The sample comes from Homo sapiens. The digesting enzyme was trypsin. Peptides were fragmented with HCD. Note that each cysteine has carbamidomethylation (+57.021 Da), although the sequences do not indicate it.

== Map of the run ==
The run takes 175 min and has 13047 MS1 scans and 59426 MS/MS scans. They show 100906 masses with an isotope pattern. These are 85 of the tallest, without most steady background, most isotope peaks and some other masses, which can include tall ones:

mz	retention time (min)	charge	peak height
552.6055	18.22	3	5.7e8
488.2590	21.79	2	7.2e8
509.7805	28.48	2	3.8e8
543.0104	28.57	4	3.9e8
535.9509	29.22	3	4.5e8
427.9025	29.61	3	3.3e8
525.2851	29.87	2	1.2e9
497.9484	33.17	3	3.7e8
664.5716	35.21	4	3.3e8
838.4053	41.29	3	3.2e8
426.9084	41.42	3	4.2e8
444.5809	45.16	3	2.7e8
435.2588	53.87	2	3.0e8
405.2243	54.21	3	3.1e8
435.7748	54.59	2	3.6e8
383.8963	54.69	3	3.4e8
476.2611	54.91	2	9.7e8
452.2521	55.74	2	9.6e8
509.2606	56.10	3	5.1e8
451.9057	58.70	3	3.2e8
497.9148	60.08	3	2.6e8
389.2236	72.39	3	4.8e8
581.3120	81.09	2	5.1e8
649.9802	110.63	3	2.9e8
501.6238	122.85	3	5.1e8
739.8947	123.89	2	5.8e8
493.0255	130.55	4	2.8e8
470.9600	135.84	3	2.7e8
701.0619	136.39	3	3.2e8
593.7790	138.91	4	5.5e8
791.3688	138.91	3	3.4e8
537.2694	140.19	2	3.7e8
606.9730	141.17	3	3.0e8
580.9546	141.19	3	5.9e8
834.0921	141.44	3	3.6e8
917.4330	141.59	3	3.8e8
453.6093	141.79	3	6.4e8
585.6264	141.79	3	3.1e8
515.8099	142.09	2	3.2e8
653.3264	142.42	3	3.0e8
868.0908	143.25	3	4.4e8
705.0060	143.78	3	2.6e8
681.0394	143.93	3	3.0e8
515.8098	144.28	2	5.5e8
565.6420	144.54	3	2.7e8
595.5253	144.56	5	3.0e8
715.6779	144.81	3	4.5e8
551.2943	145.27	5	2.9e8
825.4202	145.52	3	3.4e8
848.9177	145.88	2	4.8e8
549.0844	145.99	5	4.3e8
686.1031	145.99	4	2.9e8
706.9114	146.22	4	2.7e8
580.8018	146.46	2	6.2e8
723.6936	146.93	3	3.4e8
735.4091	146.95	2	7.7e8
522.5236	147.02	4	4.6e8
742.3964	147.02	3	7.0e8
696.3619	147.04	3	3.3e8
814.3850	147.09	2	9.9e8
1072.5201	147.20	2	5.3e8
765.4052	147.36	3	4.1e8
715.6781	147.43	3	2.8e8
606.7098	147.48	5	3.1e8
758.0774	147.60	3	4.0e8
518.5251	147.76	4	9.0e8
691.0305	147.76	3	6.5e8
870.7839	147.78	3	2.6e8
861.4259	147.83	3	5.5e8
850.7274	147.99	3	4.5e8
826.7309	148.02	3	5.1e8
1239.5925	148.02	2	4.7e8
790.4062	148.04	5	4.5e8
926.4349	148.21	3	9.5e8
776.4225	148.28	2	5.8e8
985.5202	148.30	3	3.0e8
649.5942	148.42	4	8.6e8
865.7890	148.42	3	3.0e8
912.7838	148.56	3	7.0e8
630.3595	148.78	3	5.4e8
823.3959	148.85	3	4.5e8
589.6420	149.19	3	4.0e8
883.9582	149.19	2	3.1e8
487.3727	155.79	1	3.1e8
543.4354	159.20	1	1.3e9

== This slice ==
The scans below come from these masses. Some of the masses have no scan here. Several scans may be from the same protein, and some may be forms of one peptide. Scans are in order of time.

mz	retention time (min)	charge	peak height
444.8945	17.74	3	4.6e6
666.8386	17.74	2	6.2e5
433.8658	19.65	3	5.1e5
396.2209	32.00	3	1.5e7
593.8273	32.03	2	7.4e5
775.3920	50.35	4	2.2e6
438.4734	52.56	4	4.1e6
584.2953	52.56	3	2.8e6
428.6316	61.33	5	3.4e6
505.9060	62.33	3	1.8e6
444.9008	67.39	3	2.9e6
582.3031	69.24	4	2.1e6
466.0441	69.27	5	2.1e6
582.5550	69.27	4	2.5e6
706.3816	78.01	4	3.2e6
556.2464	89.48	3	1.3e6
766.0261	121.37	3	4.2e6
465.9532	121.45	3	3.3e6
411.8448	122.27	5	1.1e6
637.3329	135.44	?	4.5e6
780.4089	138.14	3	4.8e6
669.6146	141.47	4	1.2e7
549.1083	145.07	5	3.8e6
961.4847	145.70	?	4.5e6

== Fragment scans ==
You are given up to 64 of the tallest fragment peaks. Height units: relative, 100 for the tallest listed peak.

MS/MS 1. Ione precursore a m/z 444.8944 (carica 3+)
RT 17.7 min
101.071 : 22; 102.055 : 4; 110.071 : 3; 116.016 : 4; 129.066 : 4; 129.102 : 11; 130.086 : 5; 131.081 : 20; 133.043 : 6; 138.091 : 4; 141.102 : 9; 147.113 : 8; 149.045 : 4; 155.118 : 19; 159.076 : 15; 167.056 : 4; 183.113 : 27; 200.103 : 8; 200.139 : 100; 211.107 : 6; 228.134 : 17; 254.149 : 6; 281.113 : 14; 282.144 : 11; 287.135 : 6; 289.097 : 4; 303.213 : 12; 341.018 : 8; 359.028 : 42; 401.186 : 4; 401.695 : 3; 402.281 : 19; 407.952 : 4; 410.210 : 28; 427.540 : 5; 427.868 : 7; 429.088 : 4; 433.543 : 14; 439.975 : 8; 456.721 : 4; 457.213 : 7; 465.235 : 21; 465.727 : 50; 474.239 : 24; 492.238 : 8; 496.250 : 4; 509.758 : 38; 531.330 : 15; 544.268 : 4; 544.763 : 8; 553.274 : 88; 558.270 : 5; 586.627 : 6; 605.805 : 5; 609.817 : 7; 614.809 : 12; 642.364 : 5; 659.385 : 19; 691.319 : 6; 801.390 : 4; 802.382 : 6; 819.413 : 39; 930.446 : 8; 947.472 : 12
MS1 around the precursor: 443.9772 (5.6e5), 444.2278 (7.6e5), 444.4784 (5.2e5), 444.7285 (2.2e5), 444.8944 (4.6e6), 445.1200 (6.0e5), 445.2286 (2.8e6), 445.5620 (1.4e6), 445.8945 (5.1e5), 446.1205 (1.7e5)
Peaks accounted for: [(147.113, "y1"), (303.213, "y2"), (402.281, "y3"), (659.385, "y5"), (819.413, "y6"), (410.210, "y6 2+"), (947.472, "y7"), (474.239, "y7 2+"), (509.758, "y8 2+"), (553.274, "y9 2+"), (609.817, "y10 2+"), (228.134, "b2"), (129.102, "y1-H2O"), (130.086, "y1-NH3"), (802.382, "y6-NH3"), (401.695, "y6-NH3 2+"), (930.446, "y7-NH3"), (465.235, "y7-H2O 2+"), (465.727, "y7-NH3 2+"), (544.268, "y9-H2O 2+"), (544.763, "y9-NH3 2+"), (211.107, "b2-NH3"), (496.250, "b5-H2O"), (200.139, "a2"), (131.081, "int(SA-CO)"), (159.076, "int(SA)"), (200.103, "int(AQ)"), (287.135, "int(SAQ)"), (289.097, "int(QC)"), (101.071, "Q immonium"), (102.055, "E immonium"), (133.043, "C(cam) immonium")]
Proposed sequence: NLSAQCQEVRK
Confidence: 99%
From: Rho guanine nucleotide exchange factor 7 (ARHGEF7, Q14155)

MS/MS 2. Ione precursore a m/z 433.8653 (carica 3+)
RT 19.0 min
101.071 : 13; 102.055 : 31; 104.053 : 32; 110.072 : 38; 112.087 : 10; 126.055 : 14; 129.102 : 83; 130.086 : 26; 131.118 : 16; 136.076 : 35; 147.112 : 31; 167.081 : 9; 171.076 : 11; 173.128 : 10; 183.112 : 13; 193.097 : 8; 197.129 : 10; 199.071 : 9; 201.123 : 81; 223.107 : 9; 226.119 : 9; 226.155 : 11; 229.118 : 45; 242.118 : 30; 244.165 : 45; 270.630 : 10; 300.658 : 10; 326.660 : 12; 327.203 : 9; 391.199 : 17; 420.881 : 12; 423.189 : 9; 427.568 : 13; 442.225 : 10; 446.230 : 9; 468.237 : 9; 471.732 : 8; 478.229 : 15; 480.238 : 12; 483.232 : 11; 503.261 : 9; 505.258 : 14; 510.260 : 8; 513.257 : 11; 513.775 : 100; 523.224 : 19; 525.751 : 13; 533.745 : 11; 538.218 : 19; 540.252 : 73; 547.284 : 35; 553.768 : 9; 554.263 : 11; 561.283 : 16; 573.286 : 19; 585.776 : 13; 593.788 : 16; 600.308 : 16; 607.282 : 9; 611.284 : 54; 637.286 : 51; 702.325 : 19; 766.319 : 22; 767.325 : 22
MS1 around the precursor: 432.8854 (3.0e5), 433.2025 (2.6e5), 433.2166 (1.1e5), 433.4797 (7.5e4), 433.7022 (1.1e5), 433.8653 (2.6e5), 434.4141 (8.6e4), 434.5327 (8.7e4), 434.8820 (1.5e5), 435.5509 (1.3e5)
Peaks accounted for: [(147.112, "y1"), (244.165, "y2"), (391.199, "y3"), (554.263, "y4"), (611.284, "y5"), (478.229, "y8 2+"), (585.776, "y10 2+"), (129.102, "y1-H2O"), (130.086, "y1-NH3"), (226.155, "y2-H2O"), (327.203, "y3-CH4SO"), (547.284, "y5-CH4SO"), (446.230, "y8-CH4SO 2+"), (533.745, "y9-NH3 2+"), (199.071, "b2-H2O"), (483.232, "b4-H2O"), (242.118, "b4-H2O 2+"), (540.252, "b5-H2O"), (270.630, "b5-H2O 2+"), (102.055, "a1"), (101.071, "Q immonium"), (104.053, "M immonium"), (112.087, "R-NH3 immonium"), (136.076, "Y immonium")]
Proposed sequence: ESQRGMGYM[Oxidation]PK
Confidence: 99%
From: Coronin-1A (CORO1A, P31146)

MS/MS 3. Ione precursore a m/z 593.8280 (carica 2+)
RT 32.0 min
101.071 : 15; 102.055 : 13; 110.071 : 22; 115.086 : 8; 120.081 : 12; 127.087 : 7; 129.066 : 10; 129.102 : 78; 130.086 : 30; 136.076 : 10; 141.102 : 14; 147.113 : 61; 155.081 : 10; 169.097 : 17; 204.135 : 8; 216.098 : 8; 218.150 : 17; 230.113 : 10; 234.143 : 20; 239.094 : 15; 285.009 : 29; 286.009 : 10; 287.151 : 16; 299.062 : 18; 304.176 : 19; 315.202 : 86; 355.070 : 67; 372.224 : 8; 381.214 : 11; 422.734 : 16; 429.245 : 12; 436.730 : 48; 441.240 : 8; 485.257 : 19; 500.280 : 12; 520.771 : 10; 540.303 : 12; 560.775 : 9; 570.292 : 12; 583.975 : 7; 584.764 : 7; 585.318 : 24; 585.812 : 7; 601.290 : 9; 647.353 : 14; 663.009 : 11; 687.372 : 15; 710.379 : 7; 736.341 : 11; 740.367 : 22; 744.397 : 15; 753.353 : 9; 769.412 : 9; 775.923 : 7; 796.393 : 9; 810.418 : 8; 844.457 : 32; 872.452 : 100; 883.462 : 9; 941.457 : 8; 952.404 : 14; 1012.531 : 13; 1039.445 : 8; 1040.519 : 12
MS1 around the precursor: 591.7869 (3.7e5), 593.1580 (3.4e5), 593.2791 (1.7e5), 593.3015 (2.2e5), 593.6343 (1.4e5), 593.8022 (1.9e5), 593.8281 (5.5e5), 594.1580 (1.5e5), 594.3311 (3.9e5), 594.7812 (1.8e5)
Peaks accounted for: [(147.113, "y1"), (218.150, "y2"), (315.202, "y3"), (500.280, "y5"), (647.353, "y6"), (304.176, "b2"), (441.240, "b3"), (540.303, "b4"), (687.372, "b5"), (744.397, "b6"), (872.452, "b7"), (436.730, "b7 2+"), (485.257, "b8 2+"), (520.771, "b9 2+"), (129.102, "y1-H2O"), (130.086, "y1-NH3"), (287.151, "b2-NH3"), (844.457, "a7"), (585.318, "p-NH3 2+"), (141.102, "int(PA-CO)"), (169.097, "int(PA)"), (101.071, "Q immonium"), (110.071, "H immonium"), (120.081, "F immonium")]
Proposed sequence: FRHVFGQPAK
Confidence: 99%
From: Coronin-1A (CORO1A, P31146)

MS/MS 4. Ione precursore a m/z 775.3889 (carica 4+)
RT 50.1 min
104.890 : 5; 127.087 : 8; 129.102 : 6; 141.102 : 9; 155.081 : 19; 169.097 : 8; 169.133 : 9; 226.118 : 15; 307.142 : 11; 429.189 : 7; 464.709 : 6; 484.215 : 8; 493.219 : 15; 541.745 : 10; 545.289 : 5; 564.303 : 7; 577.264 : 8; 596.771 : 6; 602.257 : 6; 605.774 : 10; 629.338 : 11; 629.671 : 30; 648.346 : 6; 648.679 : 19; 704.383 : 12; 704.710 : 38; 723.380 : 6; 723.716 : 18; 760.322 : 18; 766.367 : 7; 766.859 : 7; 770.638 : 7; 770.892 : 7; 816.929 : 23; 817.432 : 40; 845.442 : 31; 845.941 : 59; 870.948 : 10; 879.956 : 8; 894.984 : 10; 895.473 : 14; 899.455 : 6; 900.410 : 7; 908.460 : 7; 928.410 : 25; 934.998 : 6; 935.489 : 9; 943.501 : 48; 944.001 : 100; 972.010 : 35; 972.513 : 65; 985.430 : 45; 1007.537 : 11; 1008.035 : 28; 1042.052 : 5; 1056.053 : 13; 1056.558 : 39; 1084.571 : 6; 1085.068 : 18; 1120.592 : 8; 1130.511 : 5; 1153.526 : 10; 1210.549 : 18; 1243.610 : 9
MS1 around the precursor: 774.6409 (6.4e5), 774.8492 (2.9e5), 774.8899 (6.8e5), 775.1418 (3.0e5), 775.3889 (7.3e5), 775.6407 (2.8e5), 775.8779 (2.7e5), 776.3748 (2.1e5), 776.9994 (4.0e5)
Peaks accounted for: none made
Proposed sequence: unidentified

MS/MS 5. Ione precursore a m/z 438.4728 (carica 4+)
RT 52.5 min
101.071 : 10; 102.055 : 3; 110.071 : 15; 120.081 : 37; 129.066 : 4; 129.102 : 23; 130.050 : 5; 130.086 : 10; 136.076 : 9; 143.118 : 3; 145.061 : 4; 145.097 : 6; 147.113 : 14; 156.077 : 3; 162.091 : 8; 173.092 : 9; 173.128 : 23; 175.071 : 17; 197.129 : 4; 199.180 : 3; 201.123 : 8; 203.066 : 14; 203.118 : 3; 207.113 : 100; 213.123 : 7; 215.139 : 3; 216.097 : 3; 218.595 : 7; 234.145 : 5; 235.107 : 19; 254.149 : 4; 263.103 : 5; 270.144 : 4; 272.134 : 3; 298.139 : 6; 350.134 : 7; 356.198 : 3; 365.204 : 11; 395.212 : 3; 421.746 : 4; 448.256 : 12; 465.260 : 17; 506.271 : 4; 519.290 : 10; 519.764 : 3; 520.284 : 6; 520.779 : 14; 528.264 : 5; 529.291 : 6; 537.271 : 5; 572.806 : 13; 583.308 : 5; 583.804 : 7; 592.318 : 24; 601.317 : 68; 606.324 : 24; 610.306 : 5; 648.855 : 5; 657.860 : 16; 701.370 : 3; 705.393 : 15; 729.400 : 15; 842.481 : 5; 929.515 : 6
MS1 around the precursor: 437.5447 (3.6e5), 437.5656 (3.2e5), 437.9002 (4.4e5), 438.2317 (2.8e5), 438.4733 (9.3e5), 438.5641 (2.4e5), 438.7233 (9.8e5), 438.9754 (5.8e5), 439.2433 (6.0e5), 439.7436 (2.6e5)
Peaks accounted for: [(147.113, "y1"), (234.145, "y2"), (729.400, "y6"), (365.204, "y6 2+"), (842.481, "y7"), (421.746, "y7 2+"), (929.515, "y8"), (465.260, "y8 2+"), (529.291, "y9 2+"), (572.806, "y10 2+"), (601.317, "y11 2+"), (657.860, "y12 2+"), (701.370, "y13 2+"), (235.107, "b2"), (350.134, "b3"), (129.102, "y1-H2O"), (130.086, "y1-NH3"), (356.198, "y6-H2O 2+"), (520.284, "y9-H2O 2+"), (520.779, "y9-NH3 2+"), (648.855, "y12-H2O 2+"), (207.113, "a2"), (145.061, "int(GS)"), (173.128, "int(SL-CO)"), (175.071, "int(DS-CO)"), (201.123, "int(SL)"), (203.066, "int(DS)"), (216.097, "int(SQ)"), (263.103, "int(FD)"), (395.212, "int(HTR)"), (101.071, "Q immonium"), (110.071, "H immonium"), (120.081, "F immonium")]
Proposed sequence: SFDSLGSQSLHTRTSK
Confidence: 99%
From: Rho guanine nucleotide exchange factor 7 (ARHGEF7, Q14155)

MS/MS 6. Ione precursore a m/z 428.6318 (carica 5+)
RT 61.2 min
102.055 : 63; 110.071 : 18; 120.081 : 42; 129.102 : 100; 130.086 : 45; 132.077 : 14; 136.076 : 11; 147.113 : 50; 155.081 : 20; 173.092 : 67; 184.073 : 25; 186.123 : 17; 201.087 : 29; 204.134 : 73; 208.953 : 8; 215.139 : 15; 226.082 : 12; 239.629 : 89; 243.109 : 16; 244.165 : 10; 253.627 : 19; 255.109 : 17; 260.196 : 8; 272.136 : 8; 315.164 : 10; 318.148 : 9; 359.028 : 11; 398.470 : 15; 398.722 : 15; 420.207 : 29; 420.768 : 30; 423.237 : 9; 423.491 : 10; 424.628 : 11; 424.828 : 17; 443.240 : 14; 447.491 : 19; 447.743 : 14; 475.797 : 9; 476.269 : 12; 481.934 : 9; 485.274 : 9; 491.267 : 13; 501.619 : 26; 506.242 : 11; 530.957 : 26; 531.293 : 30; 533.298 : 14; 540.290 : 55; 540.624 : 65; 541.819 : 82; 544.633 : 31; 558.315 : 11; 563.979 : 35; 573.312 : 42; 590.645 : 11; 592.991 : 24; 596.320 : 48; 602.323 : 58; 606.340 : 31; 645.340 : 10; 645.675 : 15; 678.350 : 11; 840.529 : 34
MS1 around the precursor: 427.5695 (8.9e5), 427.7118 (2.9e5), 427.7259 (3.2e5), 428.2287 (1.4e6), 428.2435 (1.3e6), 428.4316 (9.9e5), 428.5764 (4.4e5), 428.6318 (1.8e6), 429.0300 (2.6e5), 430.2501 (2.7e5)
Peaks accounted for: [(147.113, "y1"), (204.134, "y2"), (420.207, "y4"), (501.619, "y14 3+"), (544.633, "y15 3+"), (272.136, "b2"), (506.242, "b4"), (253.627, "b4 2+"), (318.148, "b5 2+"), (491.267, "b13 3+"), (540.290, "b14 3+"), (573.312, "b15 3+"), (602.323, "b16 3+"), (645.340, "b17 3+"), (129.102, "y1-H2O"), (130.086, "y1-NH3"), (186.123, "y2-H2O"), (315.164, "y3-H2O"), (255.109, "b2-NH3"), (678.350, "b12-NH3 2+"), (424.628, "p-H2O 5+"), (424.828, "p-NH3 5+"), (102.055, "E immonium"), (110.071, "H immonium"), (120.081, "F immonium"), (540.624, "b14 3+ 13C"), (645.675, "b17 3+ 13C")]
Proposed sequence: DRPHEGTRPVRAVFVSEGK at M+2
Confidence: 99%
From: Coronin-1A (CORO1A, P31146)

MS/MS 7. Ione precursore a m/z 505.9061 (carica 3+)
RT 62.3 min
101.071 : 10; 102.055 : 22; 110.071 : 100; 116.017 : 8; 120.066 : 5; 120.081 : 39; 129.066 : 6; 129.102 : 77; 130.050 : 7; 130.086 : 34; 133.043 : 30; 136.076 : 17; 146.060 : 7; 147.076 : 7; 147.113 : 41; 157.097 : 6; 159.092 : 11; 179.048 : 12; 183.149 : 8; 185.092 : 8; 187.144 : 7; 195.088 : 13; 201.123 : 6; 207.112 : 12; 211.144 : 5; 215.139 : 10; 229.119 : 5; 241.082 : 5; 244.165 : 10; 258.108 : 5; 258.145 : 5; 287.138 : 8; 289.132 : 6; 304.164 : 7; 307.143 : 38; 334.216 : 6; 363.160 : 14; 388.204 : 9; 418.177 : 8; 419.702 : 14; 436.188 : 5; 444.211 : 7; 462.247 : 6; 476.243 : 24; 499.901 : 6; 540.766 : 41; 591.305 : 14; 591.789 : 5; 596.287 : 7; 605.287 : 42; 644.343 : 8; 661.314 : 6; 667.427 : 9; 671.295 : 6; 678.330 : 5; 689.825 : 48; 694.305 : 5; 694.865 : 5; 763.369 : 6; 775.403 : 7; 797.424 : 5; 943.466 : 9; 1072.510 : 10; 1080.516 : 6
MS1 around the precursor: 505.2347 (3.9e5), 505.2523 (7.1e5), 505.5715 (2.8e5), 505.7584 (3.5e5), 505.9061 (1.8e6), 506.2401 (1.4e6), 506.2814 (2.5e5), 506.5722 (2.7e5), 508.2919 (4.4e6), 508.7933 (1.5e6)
Peaks accounted for: [(147.113, "y1"), (307.143, "y2"), (436.188, "y3"), (661.314, "y10 2+"), (689.825, "y11 2+"), (195.088, "b2"), (363.160, "b6 2+"), (419.702, "b7 2+"), (476.243, "b8 2+"), (1080.516, "b9"), (540.766, "b9 2+"), (605.287, "b10 2+"), (129.102, "y1-H2O"), (130.086, "y1-NH3"), (289.132, "y2-H2O"), (418.177, "y3-H2O"), (596.287, "b10-H2O 2+"), (499.901, "p-H2O 3+"), (201.123, "int(DL-CO)"), (229.119, "int(DL)"), (102.055, "E immonium"), (110.071, "H immonium"), (133.043, "C(cam) immonium")]
Proposed sequence: HGCVRDLLEECK
Confidence: 99%
From: Ubiquitin carboxyl-terminal hydrolase 7 (USP7, Q93009)

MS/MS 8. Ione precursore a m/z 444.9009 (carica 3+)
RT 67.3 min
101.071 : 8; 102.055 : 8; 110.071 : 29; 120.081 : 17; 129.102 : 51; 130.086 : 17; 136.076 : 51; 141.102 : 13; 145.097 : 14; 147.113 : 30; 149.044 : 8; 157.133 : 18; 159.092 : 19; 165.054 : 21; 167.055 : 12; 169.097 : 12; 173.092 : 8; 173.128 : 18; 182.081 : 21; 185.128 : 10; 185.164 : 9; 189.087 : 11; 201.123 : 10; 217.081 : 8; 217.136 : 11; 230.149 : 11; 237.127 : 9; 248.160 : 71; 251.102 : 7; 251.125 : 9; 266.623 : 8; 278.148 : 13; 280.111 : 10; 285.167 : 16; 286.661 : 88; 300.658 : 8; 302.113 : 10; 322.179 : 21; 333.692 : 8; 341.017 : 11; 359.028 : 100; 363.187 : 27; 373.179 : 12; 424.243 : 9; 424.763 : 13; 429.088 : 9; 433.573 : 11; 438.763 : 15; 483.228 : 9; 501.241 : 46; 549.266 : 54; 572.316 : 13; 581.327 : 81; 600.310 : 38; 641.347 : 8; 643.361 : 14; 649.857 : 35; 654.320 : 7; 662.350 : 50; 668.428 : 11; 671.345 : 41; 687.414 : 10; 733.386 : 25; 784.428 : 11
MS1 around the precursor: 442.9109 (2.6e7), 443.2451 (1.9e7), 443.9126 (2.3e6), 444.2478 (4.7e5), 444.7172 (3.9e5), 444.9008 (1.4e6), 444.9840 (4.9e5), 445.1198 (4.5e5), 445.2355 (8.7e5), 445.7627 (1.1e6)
Peaks accounted for: [(147.113, "y1"), (248.160, "y2"), (363.187, "y3"), (549.266, "y4"), (662.350, "y5"), (733.386, "y6"), (217.081, "b2"), (373.179, "b3"), (501.241, "b4"), (251.125, "b4 2+"), (600.310, "b5"), (300.658, "b5 2+"), (671.345, "b6"), (784.428, "b7"), (129.102, "y1-H2O"), (130.086, "y1-NH3"), (230.149, "y2-H2O"), (173.092, "y3-H2O 2+"), (266.623, "y4-NH3 2+"), (483.228, "b4-H2O"), (654.320, "b6-NH3"), (189.087, "a2"), (572.316, "a5"), (101.071, "Q immonium"), (102.055, "E immonium"), (159.092, "W immonium")]
Proposed sequence: SERQVALWDTK
Confidence: 99%
From: Coronin-1A (CORO1A, P31146)

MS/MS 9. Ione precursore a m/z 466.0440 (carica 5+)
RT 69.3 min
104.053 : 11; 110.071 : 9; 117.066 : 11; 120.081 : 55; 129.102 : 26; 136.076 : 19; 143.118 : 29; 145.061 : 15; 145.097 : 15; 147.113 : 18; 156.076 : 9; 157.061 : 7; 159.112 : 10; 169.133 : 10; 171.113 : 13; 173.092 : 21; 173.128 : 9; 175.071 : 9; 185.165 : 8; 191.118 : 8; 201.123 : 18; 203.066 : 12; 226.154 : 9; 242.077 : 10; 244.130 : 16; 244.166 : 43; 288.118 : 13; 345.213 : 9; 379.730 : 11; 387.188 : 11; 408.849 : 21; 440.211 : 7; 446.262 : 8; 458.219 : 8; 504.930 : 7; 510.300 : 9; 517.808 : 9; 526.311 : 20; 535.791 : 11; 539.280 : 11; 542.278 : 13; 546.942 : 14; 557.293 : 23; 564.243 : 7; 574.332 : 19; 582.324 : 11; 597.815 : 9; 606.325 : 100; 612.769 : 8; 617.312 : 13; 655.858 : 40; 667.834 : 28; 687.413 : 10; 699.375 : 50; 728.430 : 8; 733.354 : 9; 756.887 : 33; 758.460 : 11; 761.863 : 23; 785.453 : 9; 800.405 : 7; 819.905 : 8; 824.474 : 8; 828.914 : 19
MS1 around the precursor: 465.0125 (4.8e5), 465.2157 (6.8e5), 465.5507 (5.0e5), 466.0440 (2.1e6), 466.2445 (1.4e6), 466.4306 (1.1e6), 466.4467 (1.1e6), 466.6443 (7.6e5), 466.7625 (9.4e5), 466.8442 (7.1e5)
Peaks accounted for: [(147.113, "y1"), (824.474, "y7"), (526.311, "y9 2+"), (606.325, "y10 2+"), (655.858, "y11 2+"), (699.375, "y12 2+"), (756.887, "y13 2+"), (504.930, "y13 3+"), (828.914, "y15 2+"), (201.123, "b2"), (387.188, "b4"), (557.293, "b6"), (129.102, "y1-H2O"), (597.815, "y10-NH3 2+"), (819.905, "y15-H2O 2+"), (539.280, "b6-H2O"), (173.128, "a2"), (244.166, "a3"), (117.066, "int(GS-CO)"), (143.118, "int(IG-CO)"), (145.061, "int(GS)"), (145.097, "int(TA-CO)"), (157.061, "int(SS-H2O)"), (171.113, "int(IG)"), (173.092, "int(TA)"), (175.071, "int(SS)"), (203.066, "int(SD)"), (288.118, "int(TAD)"), (110.071, "H immonium")]
Proposed sequence: VTADIGLGSDSVCARPSSHRIK
Confidence: 99%
From: Rho guanine nucleotide exchange factor 7 (ARHGEF7, Q14155)

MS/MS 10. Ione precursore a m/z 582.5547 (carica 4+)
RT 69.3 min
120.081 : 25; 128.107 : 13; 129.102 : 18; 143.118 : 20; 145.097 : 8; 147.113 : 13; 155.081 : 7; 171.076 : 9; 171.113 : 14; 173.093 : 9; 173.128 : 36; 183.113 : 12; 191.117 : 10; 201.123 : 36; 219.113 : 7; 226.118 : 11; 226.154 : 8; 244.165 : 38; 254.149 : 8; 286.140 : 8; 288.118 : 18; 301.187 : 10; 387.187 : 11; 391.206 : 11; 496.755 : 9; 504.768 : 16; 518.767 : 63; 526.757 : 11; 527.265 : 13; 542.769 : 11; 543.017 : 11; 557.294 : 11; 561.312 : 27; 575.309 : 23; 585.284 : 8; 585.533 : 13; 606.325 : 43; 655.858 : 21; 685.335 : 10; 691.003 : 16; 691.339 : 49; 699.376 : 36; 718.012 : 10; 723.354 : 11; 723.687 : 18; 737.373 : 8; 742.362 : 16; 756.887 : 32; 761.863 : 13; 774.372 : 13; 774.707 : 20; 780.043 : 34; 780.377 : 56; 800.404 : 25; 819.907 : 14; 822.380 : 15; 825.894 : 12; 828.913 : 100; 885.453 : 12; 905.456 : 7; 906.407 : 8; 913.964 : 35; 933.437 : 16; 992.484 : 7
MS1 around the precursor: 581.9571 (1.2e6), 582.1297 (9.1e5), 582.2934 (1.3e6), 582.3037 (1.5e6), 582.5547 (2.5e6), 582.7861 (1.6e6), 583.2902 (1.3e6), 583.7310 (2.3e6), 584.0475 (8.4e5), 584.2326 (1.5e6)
Peaks accounted for: [(147.113, "y1"), (606.325, "y10 2+"), (655.858, "y11 2+"), (699.376, "y12 2+"), (756.887, "y13 2+"), (828.913, "y15 2+"), (885.453, "y16 2+"), (913.964, "y17 2+"), (201.123, "b2"), (387.187, "b4"), (557.294, "b6"), (129.102, "y1-H2O"), (819.907, "y15-H2O 2+"), (905.456, "y17-NH3 2+"), (183.113, "b2-H2O"), (254.149, "b3-H2O"), (173.128, "a2"), (244.165, "a3"), (286.140, "int(DIG)"), (288.118, "int(TAD)")]
Proposed sequence: VTADIGLGSDSVCARPSSHRIK at M+1
Confidence: 99%
From: Rho guanine nucleotide exchange factor 7 (ARHGEF7, Q14155)

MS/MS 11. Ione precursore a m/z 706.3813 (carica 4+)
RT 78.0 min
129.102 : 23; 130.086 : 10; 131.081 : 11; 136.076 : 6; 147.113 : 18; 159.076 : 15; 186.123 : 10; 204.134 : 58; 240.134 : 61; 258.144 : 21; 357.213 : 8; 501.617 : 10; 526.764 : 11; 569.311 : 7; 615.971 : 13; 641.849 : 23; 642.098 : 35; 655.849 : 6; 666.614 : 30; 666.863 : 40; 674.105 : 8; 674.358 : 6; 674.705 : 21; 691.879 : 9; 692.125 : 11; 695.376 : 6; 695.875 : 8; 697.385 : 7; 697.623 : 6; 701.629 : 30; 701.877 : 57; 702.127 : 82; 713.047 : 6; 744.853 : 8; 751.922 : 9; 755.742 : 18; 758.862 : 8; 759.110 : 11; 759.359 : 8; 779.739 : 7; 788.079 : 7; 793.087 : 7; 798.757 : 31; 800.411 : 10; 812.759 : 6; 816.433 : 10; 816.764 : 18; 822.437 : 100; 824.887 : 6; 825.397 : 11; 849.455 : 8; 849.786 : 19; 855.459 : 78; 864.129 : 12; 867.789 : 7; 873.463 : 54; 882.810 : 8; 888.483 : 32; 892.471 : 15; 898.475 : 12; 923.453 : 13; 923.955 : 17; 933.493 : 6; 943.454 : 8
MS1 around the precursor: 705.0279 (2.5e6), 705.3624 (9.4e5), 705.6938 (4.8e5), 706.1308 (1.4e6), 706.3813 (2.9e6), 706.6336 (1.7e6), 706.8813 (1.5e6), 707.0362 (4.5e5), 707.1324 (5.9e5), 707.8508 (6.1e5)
Peaks accounted for: [(147.113, "y1"), (204.134, "y2"), (751.922, "y14 2+"), (501.617, "y14 3+"), (933.493, "y17 2+"), (674.705, "y18 3+"), (713.047, "y19 3+"), (755.742, "y20 3+"), (798.757, "y21 3+"), (822.437, "y22 3+"), (855.459, "y23 3+"), (641.849, "y23 4+"), (888.483, "y24 3+"), (666.614, "y24 4+"), (691.879, "y25 4+"), (159.076, "b2"), (258.144, "b3"), (357.213, "b4"), (800.411, "b8"), (873.463, "b24 3+"), (892.471, "b25 3+"), (129.102, "y1-H2O"), (130.086, "y1-NH3"), (186.123, "y2-H2O"), (240.134, "b3-H2O"), (131.081, "a2"), (701.629, "p-H2O 4+"), (701.877, "p-NH3 4+"), (642.098, "y23 4+ 13C"), (666.863, "y24 4+ 13C"), (692.125, "y25 4+ 13C"), (702.127, "p-NH3 4+ 13C")]
Proposed sequence: GTVVAEKDRPHEGTRPVRAVFVSEGK at M+1
Confidence: 90%
From: Coronin-1A (CORO1A, P31146)

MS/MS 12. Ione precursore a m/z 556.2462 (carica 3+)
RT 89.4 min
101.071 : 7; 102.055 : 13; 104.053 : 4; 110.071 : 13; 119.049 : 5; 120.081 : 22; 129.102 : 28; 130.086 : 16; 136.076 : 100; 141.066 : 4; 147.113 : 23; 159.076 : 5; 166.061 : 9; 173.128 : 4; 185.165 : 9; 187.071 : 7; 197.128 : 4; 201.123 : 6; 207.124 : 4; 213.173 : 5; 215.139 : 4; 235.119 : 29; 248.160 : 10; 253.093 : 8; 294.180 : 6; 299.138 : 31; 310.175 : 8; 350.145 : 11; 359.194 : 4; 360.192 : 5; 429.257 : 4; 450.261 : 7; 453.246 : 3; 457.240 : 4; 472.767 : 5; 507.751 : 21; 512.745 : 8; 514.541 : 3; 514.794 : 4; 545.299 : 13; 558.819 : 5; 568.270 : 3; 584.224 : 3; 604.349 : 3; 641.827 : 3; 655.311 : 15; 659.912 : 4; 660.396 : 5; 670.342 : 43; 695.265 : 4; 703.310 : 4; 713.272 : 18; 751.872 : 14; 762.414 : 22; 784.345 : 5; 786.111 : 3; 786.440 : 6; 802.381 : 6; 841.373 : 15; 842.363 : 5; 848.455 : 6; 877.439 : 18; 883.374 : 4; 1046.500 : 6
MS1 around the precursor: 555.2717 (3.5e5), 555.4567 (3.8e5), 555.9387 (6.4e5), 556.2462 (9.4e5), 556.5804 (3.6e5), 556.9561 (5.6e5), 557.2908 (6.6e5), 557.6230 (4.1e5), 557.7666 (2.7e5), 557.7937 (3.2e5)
Peaks accounted for: [(147.113, "y1"), (248.160, "y2"), (655.311, "y5"), (784.345, "y6"), (841.373, "y7"), (584.224, "b5"), (713.272, "b6"), (883.374, "b8"), (129.102, "y1-H2O"), (130.086, "y1-NH3"), (359.194, "y3-H2O"), (350.145, "b3-H2O"), (695.265, "b6-H2O"), (102.055, "E immonium"), (104.053, "M immonium"), (110.071, "H immonium"), (120.081, "F immonium")]
Proposed sequence: TEHSEELGEFMETK
Confidence: 99%
From: Rho guanine nucleotide exchange factor 7 (ARHGEF7, Q14155)

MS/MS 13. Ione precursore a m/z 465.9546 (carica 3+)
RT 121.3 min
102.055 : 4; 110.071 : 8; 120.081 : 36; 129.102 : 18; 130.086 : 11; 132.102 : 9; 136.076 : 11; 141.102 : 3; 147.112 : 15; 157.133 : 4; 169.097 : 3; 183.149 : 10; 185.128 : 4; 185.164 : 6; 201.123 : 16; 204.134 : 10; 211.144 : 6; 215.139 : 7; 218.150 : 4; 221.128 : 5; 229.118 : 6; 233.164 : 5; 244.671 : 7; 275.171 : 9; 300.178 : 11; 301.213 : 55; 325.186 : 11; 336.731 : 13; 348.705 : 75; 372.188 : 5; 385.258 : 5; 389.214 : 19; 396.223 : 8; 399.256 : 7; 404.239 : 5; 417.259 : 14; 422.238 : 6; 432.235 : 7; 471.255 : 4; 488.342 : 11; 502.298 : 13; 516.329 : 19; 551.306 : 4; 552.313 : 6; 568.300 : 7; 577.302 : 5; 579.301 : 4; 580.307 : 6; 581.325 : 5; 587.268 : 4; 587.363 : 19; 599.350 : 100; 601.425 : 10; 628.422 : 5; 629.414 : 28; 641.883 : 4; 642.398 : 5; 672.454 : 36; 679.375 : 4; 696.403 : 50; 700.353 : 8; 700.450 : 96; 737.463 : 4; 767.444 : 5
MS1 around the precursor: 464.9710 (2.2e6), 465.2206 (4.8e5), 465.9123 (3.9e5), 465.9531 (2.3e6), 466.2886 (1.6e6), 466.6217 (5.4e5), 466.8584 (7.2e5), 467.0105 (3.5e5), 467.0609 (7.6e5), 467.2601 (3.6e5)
Peaks accounted for: [(147.112, "y1"), (204.134, "y2"), (275.171, "y3"), (389.214, "y4"), (502.298, "y5"), (599.350, "y6"), (300.178, "y6 2+"), (696.403, "y7"), (348.705, "y7 2+"), (767.444, "y8"), (641.883, "y12 2+"), (417.259, "b3"), (516.329, "b4"), (629.414, "b5"), (700.450, "b6"), (399.256, "b7 2+"), (129.102, "y1-H2O"), (130.086, "y1-NH3"), (372.188, "y4-NH3"), (679.375, "y7-NH3"), (233.164, "a2"), (672.454, "a6"), (141.102, "int(AP-CO)"), (157.133, "int(IA-CO)"), (169.097, "int(AP)"), (183.149, "int(PL-CO)"), (185.128, "int(IA)"), (211.144, "int(PL)"), (325.186, "int(PLN)"), (396.223, "int(PLNA)"), (422.238, "int(PPLN)"), (120.081, "F immonium")]
Proposed sequence: LFRVIAPPLNAGK
Confidence: 99%
From: Vacuolar protein sorting-associated protein 8 homolog (VPS8, Q8N3P4)

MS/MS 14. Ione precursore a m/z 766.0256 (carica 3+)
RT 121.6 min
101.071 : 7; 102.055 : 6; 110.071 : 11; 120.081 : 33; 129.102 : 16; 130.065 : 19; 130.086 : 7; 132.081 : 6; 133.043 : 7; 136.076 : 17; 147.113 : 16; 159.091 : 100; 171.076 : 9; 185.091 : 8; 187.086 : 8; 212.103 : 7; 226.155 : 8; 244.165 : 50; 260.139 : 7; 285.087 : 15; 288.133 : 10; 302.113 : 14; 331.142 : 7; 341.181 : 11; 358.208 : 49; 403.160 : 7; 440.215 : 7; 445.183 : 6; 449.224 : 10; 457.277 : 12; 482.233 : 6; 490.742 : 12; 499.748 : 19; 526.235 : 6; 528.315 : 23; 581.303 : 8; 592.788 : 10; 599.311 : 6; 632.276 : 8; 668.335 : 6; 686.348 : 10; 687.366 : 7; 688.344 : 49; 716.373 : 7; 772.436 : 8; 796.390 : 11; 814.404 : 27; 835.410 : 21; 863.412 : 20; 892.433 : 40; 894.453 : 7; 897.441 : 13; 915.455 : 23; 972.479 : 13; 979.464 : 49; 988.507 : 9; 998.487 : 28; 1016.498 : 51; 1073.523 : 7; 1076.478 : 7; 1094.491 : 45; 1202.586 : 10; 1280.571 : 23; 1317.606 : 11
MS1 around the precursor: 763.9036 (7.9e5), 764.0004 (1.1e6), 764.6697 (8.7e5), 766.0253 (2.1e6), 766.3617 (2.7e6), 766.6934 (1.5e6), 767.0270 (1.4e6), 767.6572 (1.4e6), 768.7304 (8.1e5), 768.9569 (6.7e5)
Peaks accounted for: [(147.113, "y1"), (244.165, "y2"), (358.208, "y3"), (457.277, "y4"), (528.315, "y5"), (688.344, "y6"), (835.410, "y7"), (892.433, "y8"), (979.464, "y9"), (1094.491, "y10"), (1280.571, "y11"), (599.311, "b5"), (686.348, "b6"), (814.404, "b7"), (915.455, "b8"), (1016.498, "b9"), (1202.586, "b10"), (1317.606, "b11"), (129.102, "y1-H2O"), (130.086, "y1-NH3"), (226.155, "y2-H2O"), (341.181, "y3-NH3"), (1076.478, "y10-H2O"), (632.276, "y11-NH3 2+"), (482.233, "b4-H2O"), (581.303, "b5-H2O"), (668.335, "b6-H2O"), (796.390, "b7-H2O"), (897.441, "b8-H2O"), (449.224, "b8-H2O 2+"), (998.487, "b9-H2O"), (499.748, "b9-H2O 2+"), (592.788, "b10-H2O 2+"), (102.055, "a1"), (988.507, "a9"), (212.103, "int(NP)"), (260.139, "int(TW-CO)"), (288.133, "int(TW)"), (302.113, "int(WD)"), (331.142, "int(CAV)"), (403.160, "int(TWD)"), (445.183, "int(CAVN)"), (101.071, "Q immonium"), (120.081, "F immonium"), (133.043, "C(cam) immonium"), (159.091, "W immonium")]
Proposed sequence: EDVRVSQTTWDSGFCAVNPK
Confidence: 99%
From: Coronin-1A (CORO1A, P31146)

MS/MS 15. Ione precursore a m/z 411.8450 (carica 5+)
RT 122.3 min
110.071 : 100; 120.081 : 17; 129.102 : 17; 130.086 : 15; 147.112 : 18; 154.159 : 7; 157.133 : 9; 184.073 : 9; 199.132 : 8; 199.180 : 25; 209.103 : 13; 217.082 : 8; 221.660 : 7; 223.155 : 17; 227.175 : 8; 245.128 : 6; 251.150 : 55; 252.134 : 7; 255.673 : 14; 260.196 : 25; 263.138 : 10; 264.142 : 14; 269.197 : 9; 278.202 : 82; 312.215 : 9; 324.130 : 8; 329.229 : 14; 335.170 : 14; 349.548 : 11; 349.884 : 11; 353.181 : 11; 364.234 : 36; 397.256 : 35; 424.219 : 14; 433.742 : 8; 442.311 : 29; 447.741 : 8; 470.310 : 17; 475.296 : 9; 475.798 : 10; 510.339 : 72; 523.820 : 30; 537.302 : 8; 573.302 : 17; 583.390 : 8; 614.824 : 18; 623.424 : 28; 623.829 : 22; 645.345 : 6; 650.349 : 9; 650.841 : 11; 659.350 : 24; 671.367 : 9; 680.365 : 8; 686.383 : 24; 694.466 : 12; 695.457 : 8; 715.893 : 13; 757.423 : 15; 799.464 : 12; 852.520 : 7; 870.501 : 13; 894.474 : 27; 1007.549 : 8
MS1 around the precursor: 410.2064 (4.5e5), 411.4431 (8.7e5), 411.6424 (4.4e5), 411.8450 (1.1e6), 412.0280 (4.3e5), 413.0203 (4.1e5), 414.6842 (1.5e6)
Peaks accounted for: [(147.112, "y1"), (260.196, "y2"), (397.256, "y3"), (199.132, "y3 2+"), (510.339, "y4"), (255.673, "y4 2+"), (623.424, "y5"), (312.215, "y5 2+"), (694.466, "y6"), (852.520, "y8"), (475.296, "y9 2+"), (523.820, "y10 2+"), (349.548, "y10 3+"), (227.175, "b2"), (470.310, "b4"), (583.390, "b5"), (799.464, "b7"), (870.501, "b8"), (1007.549, "b9"), (680.365, "b13 2+"), (715.893, "b14 2+"), (129.102, "y1-H2O"), (130.086, "y1-NH3"), (671.367, "b13-H2O 2+"), (199.180, "a2"), (442.311, "a4"), (209.103, "int(AH)"), (217.082, "int(TD)"), (223.155, "int(LH-CO)"), (251.150, "int(LH)"), (252.134, "int(PPG)"), (324.130, "int(DAH)"), (353.181, "int(PPGT)"), (364.234, "int(ILH)"), (424.219, "int(PPGTA)"), (537.302, "int(PPGTAI)"), (110.071, "H immonium"), (349.884, "y10 3+ 13C"), (475.798, "y9 2+ 13C")]
Proposed sequence: LLRSITDAHPPGTAILHIK at M+2
Confidence: 99%
From: Vacuolar protein sorting-associated protein 8 homolog (VPS8, Q8N3P4)

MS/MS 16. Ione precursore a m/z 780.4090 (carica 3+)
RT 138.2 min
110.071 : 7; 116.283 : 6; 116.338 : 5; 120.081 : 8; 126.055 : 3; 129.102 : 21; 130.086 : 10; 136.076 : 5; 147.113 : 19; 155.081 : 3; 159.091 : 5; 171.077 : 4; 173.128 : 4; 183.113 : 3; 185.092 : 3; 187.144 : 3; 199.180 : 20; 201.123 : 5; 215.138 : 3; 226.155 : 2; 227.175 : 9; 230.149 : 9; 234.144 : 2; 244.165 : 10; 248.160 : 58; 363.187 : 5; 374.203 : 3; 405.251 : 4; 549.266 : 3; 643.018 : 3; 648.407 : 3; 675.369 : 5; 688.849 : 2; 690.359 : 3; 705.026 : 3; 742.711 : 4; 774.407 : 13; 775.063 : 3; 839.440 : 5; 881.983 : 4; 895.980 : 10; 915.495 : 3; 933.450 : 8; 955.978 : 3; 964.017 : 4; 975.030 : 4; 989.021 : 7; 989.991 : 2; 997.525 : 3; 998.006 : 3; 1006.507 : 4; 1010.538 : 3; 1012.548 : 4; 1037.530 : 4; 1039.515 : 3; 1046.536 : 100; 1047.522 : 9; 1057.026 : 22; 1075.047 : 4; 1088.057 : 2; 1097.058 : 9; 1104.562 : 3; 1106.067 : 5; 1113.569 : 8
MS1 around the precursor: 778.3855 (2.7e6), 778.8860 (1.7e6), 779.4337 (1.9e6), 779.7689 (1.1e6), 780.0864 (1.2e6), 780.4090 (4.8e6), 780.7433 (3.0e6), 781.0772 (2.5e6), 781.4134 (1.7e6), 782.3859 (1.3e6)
Against scan 8, this peptide measures about 1006.52 Da heavier. Recurring here: scan 8's y1, y2, y3 and y4.
Peaks accounted for: [(147.113, "y1"), (248.160, "y2"), (363.187, "y3"), (549.266, "y4"), (955.978, "y16 2+"), (1006.507, "y17 2+"), (1057.026, "y18 2+"), (705.026, "y18 3+"), (1113.569, "y19 2+"), (742.711, "y19 3+"), (227.175, "b2"), (690.359, "b12 2+"), (839.440, "b15 2+"), (895.980, "b16 2+"), (989.021, "b17 2+"), (1046.536, "b18 2+"), (1097.058, "b19 2+"), (129.102, "y1-H2O"), (130.086, "y1-NH3"), (230.149, "y2-H2O"), (1104.562, "y19-H2O 2+"), (1037.530, "b18-H2O 2+"), (1088.057, "b19-H2O 2+"), (199.180, "a2"), (774.407, "p-H2O 3+"), (187.144, "int(LT-CO)"), (215.138, "int(LT)"), (120.081, "F immonium"), (159.091, "W immonium")]
Proposed sequence: ILTTGFSRMSERQVALWDTK
Confidence: 99%
From: Coronin-1A (CORO1A, P31146)

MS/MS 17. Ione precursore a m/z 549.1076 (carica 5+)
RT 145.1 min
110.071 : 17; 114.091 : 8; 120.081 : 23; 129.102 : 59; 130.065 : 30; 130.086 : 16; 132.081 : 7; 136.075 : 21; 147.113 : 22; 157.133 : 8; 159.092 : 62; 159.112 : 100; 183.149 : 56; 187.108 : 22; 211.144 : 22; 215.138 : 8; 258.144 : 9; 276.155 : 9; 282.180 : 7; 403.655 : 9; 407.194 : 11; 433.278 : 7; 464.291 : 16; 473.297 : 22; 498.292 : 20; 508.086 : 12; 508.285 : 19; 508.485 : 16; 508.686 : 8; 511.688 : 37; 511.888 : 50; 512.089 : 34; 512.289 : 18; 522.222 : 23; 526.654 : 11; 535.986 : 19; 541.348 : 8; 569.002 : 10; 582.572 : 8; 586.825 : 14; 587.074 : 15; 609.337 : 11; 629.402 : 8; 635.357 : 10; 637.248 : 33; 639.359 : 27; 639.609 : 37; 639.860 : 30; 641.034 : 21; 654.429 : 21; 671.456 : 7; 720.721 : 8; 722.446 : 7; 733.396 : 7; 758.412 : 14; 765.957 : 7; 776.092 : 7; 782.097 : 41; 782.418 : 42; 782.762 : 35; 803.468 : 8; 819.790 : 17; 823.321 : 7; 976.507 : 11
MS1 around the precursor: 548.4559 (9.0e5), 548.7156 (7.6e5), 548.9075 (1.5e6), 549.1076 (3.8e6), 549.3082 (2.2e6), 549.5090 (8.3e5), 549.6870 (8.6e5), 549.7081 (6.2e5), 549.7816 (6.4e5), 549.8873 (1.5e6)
Peaks accounted for: [(147.113, "y1"), (433.278, "y4"), (629.402, "y6"), (720.721, "y18 3+"), (758.412, "y19 3+"), (782.097, "y20 3+"), (819.790, "y21 3+"), (511.688, "y22 5+"), (187.108, "b2"), (129.102, "y1-H2O"), (130.086, "y1-NH3"), (159.112, "a2"), (258.144, "int(VGT)"), (282.180, "int(PLA)"), (110.071, "H immonium"), (120.081, "F immonium"), (136.075, "Y immonium"), (511.888, "y22 5+ 13C"), (512.089, "y22 5+ 13C2"), (512.289, "y22 5+ 13C3")]
Proposed sequence: SVPLALQRVFYELQHSDKPVGTKK at M+1
Confidence: 85%
Close rivals: anything else (15%)
From: Ubiquitin carboxyl-terminal hydrolase 7 (USP7, Q93009)

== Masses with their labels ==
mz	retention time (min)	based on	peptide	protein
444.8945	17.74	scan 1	NLSAQCQEVRK	ARHGEF7
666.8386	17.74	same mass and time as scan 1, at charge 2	NLSAQCQEVRK	ARHGEF7
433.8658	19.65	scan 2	ESQRGMGYM[Oxidation]PK	CORO1A
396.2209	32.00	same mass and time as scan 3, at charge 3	FRHVFGQPAK	CORO1A
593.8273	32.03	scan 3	FRHVFGQPAK	CORO1A
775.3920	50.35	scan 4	no label	-
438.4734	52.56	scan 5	SFDSLGSQSLHTRTSK	ARHGEF7
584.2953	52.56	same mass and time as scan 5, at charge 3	SFDSLGSQSLHTRTSK	ARHGEF7
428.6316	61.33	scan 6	DRPHEGTRPVRAVFVSEGK at M+2	CORO1A
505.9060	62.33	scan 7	HGCVRDLLEECK	USP7
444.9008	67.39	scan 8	SERQVALWDTK	CORO1A
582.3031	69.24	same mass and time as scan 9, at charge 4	VTADIGLGSDSVCARPSSHRIK	ARHGEF7
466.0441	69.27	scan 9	VTADIGLGSDSVCARPSSHRIK	ARHGEF7
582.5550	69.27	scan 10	VTADIGLGSDSVCARPSSHRIK at M+1	ARHGEF7
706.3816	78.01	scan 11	GTVVAEKDRPHEGTRPVRAVFVSEGK at M+1	CORO1A
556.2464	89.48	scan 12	TEHSEELGEFMETK	ARHGEF7
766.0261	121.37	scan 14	EDVRVSQTTWDSGFCAVNPK	CORO1A
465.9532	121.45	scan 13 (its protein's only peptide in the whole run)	LFRVIAPPLNAGK	VPS8 (rests on one peptide)
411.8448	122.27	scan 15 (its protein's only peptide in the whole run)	LLRSITDAHPPGTAILHIK at M+2	VPS8 (rests on one peptide)
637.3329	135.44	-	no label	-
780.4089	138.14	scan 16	ILTTGFSRMSERQVALWDTK	CORO1A
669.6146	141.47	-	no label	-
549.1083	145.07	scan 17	SVPLALQRVFYELQHSDKPVGTKK at M+1	USP7
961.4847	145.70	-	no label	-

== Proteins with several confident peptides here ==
- Scans 1, 5, 9, 10 and 12: 4 peptides of Rho guanine nucleotide exchange factor 7 (ARHGEF7, Q14155). These scans cover residues 131-168, 376-389 and 443-453 of its 803 residues.
- Scans 2, 3, 6, 8, 11, 14 and 16: 7 peptides of Coronin-1A (CORO1A, P31146). These scans cover residues 11-20, 26-45, 208-253 and 314-324 of its 461 residues.
- Scans 7 and 17: 2 peptides of Ubiquitin carboxyl-terminal hydrolase 7 (USP7, Q93009). These scans cover residues 255-278 and 915-926 of its 1102 residues.
- Scans 13 and 15: 2 peptides of Vacuolar protein sorting-associated protein 8 homolog (VPS8, Q8N3P4). These scans cover residues 233-251 and 700-712 of its 1428 residues.